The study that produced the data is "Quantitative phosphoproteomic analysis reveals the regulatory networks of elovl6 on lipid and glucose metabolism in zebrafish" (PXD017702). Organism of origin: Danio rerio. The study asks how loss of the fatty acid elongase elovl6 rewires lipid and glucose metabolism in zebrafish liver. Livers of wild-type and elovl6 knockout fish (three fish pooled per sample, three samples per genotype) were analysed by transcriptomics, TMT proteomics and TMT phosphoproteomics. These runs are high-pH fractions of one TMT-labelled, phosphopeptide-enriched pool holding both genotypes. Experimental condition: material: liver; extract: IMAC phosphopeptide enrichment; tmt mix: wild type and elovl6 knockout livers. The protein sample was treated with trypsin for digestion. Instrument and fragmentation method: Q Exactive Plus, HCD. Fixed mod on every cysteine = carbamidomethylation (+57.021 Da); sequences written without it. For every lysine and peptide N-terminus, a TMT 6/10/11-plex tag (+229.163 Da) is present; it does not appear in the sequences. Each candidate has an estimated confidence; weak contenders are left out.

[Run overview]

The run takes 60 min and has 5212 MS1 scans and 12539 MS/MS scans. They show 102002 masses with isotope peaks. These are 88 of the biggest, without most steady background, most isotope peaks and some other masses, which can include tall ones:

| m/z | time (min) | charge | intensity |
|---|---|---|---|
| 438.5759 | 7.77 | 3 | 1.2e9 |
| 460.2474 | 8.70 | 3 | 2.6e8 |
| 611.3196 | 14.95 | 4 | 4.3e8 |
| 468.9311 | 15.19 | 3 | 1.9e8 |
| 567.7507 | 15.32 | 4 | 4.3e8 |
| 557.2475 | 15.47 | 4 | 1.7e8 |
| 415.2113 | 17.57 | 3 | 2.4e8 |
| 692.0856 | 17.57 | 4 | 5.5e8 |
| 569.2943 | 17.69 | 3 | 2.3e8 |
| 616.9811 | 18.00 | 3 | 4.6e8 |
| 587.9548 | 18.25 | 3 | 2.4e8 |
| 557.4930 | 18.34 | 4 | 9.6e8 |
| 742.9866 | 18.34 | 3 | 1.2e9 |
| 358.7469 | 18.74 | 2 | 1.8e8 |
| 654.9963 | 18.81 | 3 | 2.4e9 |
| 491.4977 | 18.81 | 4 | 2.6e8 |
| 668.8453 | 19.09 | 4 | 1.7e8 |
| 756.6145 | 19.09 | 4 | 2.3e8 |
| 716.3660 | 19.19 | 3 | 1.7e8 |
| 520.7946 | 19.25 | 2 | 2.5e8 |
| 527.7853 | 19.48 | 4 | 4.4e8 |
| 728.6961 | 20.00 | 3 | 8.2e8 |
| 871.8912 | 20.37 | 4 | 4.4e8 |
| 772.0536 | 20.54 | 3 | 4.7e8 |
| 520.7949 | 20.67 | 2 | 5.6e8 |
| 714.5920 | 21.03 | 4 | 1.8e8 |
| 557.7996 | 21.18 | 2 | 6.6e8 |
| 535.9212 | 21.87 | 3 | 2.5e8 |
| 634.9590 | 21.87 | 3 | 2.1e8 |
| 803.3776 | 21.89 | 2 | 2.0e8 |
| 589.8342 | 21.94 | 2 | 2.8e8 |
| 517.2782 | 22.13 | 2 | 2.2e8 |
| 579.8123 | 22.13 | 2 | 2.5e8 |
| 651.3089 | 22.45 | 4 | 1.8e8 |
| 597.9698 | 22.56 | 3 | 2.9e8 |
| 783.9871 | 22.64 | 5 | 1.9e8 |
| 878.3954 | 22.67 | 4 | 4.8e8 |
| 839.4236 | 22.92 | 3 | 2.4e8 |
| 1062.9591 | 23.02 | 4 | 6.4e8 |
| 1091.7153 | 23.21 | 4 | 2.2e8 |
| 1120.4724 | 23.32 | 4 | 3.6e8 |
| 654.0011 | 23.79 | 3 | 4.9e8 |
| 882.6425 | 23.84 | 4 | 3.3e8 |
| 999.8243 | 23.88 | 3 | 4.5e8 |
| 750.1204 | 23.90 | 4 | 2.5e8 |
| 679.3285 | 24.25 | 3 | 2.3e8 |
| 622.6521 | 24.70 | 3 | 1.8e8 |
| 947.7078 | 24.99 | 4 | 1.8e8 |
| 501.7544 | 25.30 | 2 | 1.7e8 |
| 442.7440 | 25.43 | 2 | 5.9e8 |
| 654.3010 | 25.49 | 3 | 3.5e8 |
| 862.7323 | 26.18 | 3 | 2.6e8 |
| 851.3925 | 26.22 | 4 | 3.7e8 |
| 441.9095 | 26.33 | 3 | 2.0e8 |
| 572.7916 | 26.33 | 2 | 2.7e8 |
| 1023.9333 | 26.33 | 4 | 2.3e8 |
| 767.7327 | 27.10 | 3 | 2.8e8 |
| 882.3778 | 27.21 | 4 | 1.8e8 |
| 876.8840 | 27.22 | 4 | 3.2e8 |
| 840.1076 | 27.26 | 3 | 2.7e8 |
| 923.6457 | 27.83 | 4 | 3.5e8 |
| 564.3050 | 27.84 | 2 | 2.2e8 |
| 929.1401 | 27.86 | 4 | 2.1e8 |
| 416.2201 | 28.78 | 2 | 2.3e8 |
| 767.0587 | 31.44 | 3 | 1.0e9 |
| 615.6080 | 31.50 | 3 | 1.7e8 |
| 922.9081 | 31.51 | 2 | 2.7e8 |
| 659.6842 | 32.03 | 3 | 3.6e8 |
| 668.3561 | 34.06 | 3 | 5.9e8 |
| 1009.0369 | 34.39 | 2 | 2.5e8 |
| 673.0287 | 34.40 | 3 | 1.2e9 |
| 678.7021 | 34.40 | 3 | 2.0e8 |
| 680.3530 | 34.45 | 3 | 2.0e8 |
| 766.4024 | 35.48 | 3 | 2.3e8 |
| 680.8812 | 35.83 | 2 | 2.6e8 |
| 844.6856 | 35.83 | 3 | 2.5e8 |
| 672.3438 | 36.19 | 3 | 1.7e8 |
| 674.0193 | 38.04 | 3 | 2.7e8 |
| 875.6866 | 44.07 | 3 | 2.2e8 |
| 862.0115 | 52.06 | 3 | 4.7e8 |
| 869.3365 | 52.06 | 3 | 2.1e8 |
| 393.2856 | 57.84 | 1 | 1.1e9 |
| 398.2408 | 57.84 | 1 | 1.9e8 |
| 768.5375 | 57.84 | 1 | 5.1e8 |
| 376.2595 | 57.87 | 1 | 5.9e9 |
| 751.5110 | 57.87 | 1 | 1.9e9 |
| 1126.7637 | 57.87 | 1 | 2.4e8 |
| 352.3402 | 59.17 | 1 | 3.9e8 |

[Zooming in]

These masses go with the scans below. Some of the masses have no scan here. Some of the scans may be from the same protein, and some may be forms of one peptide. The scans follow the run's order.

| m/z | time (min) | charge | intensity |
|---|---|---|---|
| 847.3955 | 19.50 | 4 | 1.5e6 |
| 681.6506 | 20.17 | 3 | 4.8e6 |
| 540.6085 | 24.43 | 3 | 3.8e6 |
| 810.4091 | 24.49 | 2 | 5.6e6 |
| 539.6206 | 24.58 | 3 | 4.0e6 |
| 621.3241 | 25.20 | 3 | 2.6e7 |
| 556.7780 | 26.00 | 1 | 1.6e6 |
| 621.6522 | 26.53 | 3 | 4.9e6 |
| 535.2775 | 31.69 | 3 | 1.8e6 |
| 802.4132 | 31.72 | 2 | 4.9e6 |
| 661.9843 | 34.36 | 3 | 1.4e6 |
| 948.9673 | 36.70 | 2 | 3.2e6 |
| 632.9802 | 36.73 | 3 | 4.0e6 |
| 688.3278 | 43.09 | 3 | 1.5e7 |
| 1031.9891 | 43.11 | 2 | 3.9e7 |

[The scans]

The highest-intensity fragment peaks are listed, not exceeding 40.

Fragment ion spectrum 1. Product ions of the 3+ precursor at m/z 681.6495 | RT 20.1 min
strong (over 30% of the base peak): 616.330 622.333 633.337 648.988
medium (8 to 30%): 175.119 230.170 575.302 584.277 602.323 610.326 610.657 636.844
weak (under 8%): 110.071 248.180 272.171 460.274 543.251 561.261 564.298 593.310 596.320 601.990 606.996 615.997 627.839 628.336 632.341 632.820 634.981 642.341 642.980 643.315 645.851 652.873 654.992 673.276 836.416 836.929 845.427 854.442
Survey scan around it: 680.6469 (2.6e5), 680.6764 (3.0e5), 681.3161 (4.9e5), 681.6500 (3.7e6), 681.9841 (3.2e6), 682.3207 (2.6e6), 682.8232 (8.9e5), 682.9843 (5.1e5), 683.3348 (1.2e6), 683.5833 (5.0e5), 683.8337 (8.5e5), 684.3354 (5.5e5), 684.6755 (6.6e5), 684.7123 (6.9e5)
Identified fragments: 175.12 y1+, 230.17 intact tag, 460.27 b2-H3PO4+, 543.25 y4-H2O+, 561.26 y4+, 575.30 b3-H3PO4+, 636.84 y8-H3PO4++, 648.99 p-H3PO4+++, 673.28 b3+
Peptide: FT(ph)DT(ph)RKDEQER
Certainty: fairly high, 90%
Protein: Elongation factor 2b (eef2b, Q6P3J5)

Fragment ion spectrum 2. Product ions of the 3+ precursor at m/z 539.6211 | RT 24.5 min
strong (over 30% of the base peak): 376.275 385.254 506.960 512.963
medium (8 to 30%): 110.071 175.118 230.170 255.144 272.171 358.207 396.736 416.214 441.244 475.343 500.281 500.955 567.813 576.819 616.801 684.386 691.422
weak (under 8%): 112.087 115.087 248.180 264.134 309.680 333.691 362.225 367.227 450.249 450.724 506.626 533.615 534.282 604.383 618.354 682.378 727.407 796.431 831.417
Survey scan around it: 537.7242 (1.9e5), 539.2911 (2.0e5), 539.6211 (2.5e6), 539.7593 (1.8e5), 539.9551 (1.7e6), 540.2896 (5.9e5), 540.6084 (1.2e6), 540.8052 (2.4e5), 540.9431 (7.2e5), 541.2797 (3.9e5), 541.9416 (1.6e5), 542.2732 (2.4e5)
Identified fragments: 110.07 H immonium, 112.09 R-NH3 immonium, 175.12 y1+, 230.17 intact tag, 255.14 y2-NH3+, 272.17 y2+, 362.23 b4++, 367.23 b1+, 385.25 y3+, 396.74 b5-H3PO4++, 500.28 y4+, 506.96 p-H3PO4+++, 533.62 p-H2O+++, 567.81 b8-H3PO4++, 616.80 b8++, 727.41 y6+, 796.43 y7-H3PO4+
Peptide: HLSRS(ph)NIDIPR
Certainty: fairly high, 95%
Protein: Membrane-associated phosphatidylinositol transfer protein 2 isoform X1 (pitpnm2, A0AC58GNP7)

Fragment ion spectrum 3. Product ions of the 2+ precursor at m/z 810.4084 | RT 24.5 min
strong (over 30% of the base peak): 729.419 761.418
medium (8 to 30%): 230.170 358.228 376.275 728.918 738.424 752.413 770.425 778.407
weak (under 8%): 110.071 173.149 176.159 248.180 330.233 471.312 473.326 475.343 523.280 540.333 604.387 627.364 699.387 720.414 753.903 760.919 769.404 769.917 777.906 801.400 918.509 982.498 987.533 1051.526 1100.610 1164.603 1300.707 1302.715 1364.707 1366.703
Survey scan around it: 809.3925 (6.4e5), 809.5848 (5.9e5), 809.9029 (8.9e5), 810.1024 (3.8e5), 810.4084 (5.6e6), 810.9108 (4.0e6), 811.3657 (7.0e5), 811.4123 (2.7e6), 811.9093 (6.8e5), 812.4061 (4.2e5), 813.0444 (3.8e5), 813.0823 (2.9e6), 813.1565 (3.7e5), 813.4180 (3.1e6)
Identified fragments: 230.17 intact tag, 330.23 a1+, 358.23 b1+, 376.28 y1+, 471.31 b2+, 475.34 y2+, 540.33 b3-H3PO4+, 604.39 y3+, 627.36 b4-H3PO4+, 761.42 p-H3PO4++, 778.41 p-CH4SO++, 801.40 p-H2O++, 918.51 y7-CH4SO+, 982.50 y7+, 1051.53 y8-H3PO4+, 1164.60 y9-H3PO4+
Peptide: QLS(ph)SGM(ox)SEVK
Certainty: fairly high, 95%
Protein: Heat shock protein beta-1 (hspb1, A4VAK4)

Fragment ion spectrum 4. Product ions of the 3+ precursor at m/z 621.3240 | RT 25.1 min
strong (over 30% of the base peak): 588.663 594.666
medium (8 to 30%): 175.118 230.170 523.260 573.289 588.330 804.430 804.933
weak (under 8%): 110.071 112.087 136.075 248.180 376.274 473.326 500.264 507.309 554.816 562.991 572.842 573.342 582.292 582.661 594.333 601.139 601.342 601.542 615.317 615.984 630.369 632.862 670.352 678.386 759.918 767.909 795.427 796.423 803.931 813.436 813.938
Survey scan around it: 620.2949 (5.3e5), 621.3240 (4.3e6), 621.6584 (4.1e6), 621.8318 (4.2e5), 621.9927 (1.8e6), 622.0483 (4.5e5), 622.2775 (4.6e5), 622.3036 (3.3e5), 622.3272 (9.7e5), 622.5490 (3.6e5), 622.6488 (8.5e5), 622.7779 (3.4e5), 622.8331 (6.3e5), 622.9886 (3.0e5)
Identified fragments: 112.09 R-NH3 immonium, 136.08 Y immonium, 175.12 y1+, 230.17 intact tag, 500.26 b3-H3PO4+, 507.31 b6-H3PO4++, 523.26 y4+, 554.82 y7++, 588.66 p-H3PO4+++, 615.32 p-H2O+++, 632.86 y9++, 670.35 b8++, 678.39 b9-H3PO4++, 759.92 b10-H3PO4++, 795.43 b11-H3PO4++
Peptide: S(ph)NSGVKLDNYAR
Certainty: low, 55%
Alternative assignments: SNS(ph)GVKLDNYAR (low, 45%)
Too few site-determining ions to place the modification firmly.
Protein: Phosphorylase b kinase regulatory subunit alpha, skeletal muscle isoform isoform X1 (phka1a, A0AC58G131)

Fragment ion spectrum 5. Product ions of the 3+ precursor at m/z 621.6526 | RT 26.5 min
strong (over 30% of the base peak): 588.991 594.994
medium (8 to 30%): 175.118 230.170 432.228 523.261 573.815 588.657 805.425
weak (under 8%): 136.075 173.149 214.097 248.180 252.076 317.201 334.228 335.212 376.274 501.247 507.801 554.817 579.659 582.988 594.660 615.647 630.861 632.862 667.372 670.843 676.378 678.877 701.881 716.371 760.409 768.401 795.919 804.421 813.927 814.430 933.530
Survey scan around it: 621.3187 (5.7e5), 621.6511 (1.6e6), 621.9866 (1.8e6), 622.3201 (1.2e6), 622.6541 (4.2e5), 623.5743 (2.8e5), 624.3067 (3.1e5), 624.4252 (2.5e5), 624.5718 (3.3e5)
Identified fragments: 136.08 Y immonium, 175.12 y1+, 230.17 intact tag, 317.20 b1+, 432.23 b2+, 501.25 b3-H3PO4+, 507.80 b6-H3PO4++, 523.26 y4+, 554.82 y7++, 588.99 p-H3PO4+++, 615.65 p-H2O+++, 632.86 y9++, 667.37 y10-H3PO4++, 670.84 b8++, 678.88 b9-H3PO4++, 760.41 b10-H3PO4++
Peptide: SN(deam)S(ph)GVKLDNYAR
Certainty: medium, 70%
Protein: Phosphorylase b kinase regulatory subunit alpha, skeletal muscle isoform isoform X1 (phka1a, A0AC58G131), if the peptide is right

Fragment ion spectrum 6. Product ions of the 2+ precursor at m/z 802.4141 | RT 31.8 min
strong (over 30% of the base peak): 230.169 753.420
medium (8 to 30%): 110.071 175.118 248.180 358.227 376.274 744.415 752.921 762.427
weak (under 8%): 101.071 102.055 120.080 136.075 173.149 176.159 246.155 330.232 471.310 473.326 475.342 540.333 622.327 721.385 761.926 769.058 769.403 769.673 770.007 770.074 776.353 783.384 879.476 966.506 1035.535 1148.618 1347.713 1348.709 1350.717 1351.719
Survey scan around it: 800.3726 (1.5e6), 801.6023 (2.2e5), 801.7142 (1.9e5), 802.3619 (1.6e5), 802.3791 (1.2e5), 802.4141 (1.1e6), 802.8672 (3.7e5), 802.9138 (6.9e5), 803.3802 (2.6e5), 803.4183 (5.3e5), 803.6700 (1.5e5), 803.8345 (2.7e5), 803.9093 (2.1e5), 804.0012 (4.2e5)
Compared with scan 3, the neutral mass is about 15.99 Da lighter. Shared peaks include that scan's b1+, b2+, y1+ and y2+. Shifted by that mass: scan 3's y7+ to 966.51.
Identified fragments: 101.07 Q immonium, 102.06 E immonium, 230.17 intact tag, 330.23 a1+, 358.23 b1+, 376.27 y1+, 471.31 b2+, 475.34 y2+, 540.33 b3-H3PO4+, 753.42 p-H3PO4++, 879.48 y6+, 966.51 y7+, 1035.54 y8-H3PO4+, 1148.62 y9-H3PO4+
Peptide: QLS(ph)SGMSEVK
Certainty: high, 98%
Protein: Heat shock protein beta-1 (hspb1, A4VAK4)

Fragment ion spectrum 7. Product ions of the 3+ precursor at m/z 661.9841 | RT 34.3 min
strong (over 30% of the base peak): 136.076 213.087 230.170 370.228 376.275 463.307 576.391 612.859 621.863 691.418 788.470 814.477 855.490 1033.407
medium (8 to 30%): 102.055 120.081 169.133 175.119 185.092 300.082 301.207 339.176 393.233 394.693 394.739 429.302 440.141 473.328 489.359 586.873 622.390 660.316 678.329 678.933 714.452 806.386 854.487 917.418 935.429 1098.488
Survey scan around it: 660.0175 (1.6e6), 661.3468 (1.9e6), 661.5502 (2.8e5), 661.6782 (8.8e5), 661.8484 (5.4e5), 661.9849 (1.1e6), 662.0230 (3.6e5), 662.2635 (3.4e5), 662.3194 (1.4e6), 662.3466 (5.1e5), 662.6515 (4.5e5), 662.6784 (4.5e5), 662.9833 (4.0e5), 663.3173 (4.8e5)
Identified fragments: 102.06 E immonium, 136.08 Y immonium, 185.09 internal PD-CO, 213.09 internal PD, 230.17 intact tag, 376.28 y1+, 393.23 b1+, 394.74 y5++, 463.31 y2+, 576.39 y3+, 678.33 b4-H3PO4+, 691.42 y4+, 788.47 y5+, 806.39 b5-H3PO4+, 935.43 b6-H3PO4+, 1033.41 b6+, 1098.49 b7-H3PO4+
Peptide: YSS(ph)EQEYPDLSK
Certainty: low, 55%
Alternative assignments: YS(ph)SEQEYPDLSK (low, 40%)
Too few site-determining ions to place the modification firmly.
Protein: Creatine kinase, brain a isoform X2 (ckba, A0AC58H1L3)

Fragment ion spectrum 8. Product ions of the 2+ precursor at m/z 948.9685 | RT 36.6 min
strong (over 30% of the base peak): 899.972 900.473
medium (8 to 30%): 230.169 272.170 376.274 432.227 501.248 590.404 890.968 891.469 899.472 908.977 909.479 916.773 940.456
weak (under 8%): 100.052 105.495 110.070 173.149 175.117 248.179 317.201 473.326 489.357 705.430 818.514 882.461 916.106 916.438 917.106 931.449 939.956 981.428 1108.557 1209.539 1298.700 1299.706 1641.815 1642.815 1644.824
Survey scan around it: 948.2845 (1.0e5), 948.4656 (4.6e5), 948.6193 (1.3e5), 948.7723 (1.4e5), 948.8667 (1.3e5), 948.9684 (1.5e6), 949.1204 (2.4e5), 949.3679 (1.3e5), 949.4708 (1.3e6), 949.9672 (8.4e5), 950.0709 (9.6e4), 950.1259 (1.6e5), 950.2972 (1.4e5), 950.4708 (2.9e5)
Identified fragments: 230.17 intact tag, 317.20 b1+, 376.27 y1+, 432.23 b2+, 489.36 y2+, 501.25 b3-H3PO4+, 590.40 y3+, 705.43 y4+, 818.51 y5+, 899.97 p-H3PO4++, 900.47 p-H3PO4++ isotope, 939.96 p-H2O++, 981.43 b7-H3PO4+, 1209.54 b9-H3PO4+, 1298.70 y9+, 1299.71 y9+ isotope
Peptide: SDS(ph)STYEIDTIK
Certainty: fairly high, 95%
Protein: Membrane-associated phosphatidylinositol transfer protein 2 isoform X1 (pitpnm2, A0AC58GNP7)

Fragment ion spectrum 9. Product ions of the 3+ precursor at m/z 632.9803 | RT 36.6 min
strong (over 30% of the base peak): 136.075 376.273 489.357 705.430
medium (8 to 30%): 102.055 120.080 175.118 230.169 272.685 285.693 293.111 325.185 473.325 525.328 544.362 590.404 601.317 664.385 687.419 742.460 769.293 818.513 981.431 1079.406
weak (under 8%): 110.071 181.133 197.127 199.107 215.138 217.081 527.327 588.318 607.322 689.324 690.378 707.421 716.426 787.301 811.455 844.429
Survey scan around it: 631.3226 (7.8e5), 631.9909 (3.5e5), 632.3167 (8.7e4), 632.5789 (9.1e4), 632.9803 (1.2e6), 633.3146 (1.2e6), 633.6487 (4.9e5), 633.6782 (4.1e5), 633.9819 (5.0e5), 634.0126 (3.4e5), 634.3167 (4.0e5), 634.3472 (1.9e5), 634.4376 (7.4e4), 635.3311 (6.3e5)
Same neutral mass as scan 8, in a different charge state and at about the same time. Recurring here: that scan's y1+, y2+, y3+, y4+ and y5+.
Identified fragments: 102.06 E immonium, 136.08 Y immonium, 197.13 internal TI-H2O, 215.14 internal TI, 217.08 internal DT, 230.17 intact tag, 293.11 internal YE, 376.27 y1+, 489.36 y2+, 590.40 y3+, 687.42 y4-H2O+, 689.32 b5-H3PO4+, 705.43 y4+, 769.29 b5-H2O+, 787.30 b5+, 818.51 y5+, 981.43 b7-H3PO4+, 1079.41 b7+
Peptide: SDS(ph)STYEIDTIK
Certainty: low, 50%
Alternative assignments: S(ph)DSSTYEIDTIK (very low, 25%); SDSS(ph)TYEIDTIK (very low, 15%)
Too few site-determining ions to place the modification firmly.
Protein: Membrane-associated phosphatidylinositol transfer protein 2 isoform X1 (pitpnm2, A0AC58GNP7)

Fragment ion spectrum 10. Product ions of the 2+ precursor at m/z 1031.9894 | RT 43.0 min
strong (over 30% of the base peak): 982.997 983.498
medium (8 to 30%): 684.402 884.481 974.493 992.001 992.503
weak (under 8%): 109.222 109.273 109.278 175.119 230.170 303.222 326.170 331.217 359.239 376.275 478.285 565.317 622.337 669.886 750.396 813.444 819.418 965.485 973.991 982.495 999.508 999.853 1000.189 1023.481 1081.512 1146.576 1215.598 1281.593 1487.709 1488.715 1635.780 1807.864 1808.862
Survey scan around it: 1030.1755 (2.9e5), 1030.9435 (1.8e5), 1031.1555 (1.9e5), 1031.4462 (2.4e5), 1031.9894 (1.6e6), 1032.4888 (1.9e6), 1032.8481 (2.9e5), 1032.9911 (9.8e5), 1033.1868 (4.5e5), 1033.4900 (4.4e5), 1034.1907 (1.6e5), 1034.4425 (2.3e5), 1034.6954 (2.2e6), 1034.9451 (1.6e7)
Identified fragments: 175.12 y1+, 230.17 intact tag, 303.22 a1+, 326.17 internal EPV, 331.22 b1+, 359.24 y3+, 478.29 b2+, 565.32 b3+, 622.34 b4+, 684.40 y6+, 750.40 b5+, 813.44 y7+, 819.42 b6-H3PO4+, 884.48 y8+, 983.00 p-H3PO4++, 999.51 y9+, 1023.48 p-NH3++, 1081.51 b8-H3PO4+, 1146.58 y10+, 1215.60 y11-H3PO4+, 1281.59 b10-H3PO4+, 1487.71 y14-H3PO4+, 1488.72 y14-H3PO4+ isotope
Peptide: TFSGQS(ph)FDAEPVELAR
Certainty: high, 99%
Protein: Phosphorylase b kinase regulatory subunit alpha, skeletal muscle isoform isoform X1 (phka1a, A0AC58G131)

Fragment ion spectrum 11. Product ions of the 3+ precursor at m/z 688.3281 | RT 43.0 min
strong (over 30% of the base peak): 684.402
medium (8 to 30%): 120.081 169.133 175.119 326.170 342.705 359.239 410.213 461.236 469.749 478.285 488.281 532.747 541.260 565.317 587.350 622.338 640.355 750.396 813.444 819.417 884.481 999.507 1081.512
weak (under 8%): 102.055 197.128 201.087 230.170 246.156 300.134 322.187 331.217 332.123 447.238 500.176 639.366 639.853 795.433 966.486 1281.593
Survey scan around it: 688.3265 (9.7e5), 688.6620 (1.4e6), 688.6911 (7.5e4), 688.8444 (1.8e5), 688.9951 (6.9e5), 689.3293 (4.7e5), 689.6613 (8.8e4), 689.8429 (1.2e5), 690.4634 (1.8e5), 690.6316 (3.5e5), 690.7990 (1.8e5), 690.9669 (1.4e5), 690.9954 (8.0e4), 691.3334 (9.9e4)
The same neutral mass as scan 10, in a different charge state and at about the same time. Recurring here: that scan's b4+, b5+, y1+, y3+, y6+, y7+, y8+ and y9+.
Identified fragments: 102.06 E immonium, 120.08 F immonium, 169.13 internal PV-CO, 175.12 y1+, 197.13 internal PV, 201.09 internal AE, 230.17 intact tag, 246.16 y2+, 326.17 internal EPV, 331.22 b1+, 342.71 y6++, 359.24 y3+, 478.29 b2+, 488.28 y4+, 565.32 b3+, 587.35 y5+, 622.34 b4+, 684.40 y6+, 750.40 b5+, 795.43 y7-H2O+, 813.44 y7+, 819.42 b6-H3PO4+, 884.48 y8+, 966.49 b7-H3PO4+, 999.51 y9+, 1081.51 b8-H3PO4+, 1281.59 b10-H3PO4+
Peptide: TFSGQS(ph)FDAEPVELAR
Certainty: high, 99%
Protein: Phosphorylase b kinase regulatory subunit alpha, skeletal muscle isoform isoform X1 (phka1a, A0AC58G131)

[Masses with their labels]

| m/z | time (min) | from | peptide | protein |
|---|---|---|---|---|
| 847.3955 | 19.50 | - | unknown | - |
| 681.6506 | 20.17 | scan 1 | FT(ph)DT(ph)RKDEQER | eef2b |
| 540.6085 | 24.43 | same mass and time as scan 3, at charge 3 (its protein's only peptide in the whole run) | QLS(ph)SGM(ox)SEVK | hspb1 (rests on one peptide) |
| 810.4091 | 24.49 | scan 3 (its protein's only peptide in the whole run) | QLS(ph)SGM(ox)SEVK | hspb1 (rests on one peptide) |
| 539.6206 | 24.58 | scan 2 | HLSRS(ph)NIDIPR | pitpnm2 |
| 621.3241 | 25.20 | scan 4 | S(ph)NSGVKLDNYAR (site uncertain) | phka1a |
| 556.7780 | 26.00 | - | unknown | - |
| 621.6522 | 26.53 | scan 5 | SN(deam)S(ph)GVKLDNYAR (uncertain) | phka1a, if the peptide is right |
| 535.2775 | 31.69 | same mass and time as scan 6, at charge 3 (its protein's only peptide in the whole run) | QLS(ph)SGMSEVK | hspb1 (rests on one peptide) |
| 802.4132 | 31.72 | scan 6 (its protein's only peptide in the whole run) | QLS(ph)SGMSEVK | hspb1 (rests on one peptide) |
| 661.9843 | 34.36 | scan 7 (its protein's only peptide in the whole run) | YSS(ph)EQEYPDLSK (site uncertain) | ckba (rests on one peptide) |
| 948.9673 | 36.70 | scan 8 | SDS(ph)STYEIDTIK | pitpnm2 |
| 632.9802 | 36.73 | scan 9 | SDS(ph)STYEIDTIK (site uncertain) | pitpnm2 |
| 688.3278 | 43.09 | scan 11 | TFSGQS(ph)FDAEPVELAR | phka1a |
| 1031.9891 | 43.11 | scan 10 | TFSGQS(ph)FDAEPVELAR | phka1a |

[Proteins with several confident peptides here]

- Scans 2, 8 and 9: 2 peptides of Membrane-associated phosphatidylinositol transfer protein 2 isoform X1 (pitpnm2, A0AC58GNP7). These scans cover residues 631-641 and 657-668 of its 1389 residues.
- Scans 4, 10 and 11: 2 peptides of Phosphorylase b kinase regulatory subunit alpha, skeletal muscle isoform isoform X1 (phka1a, A0AC58G131). These scans cover residues 5-16 and 1022-1037 of its 1232 residues. Scan 5 may belong here too.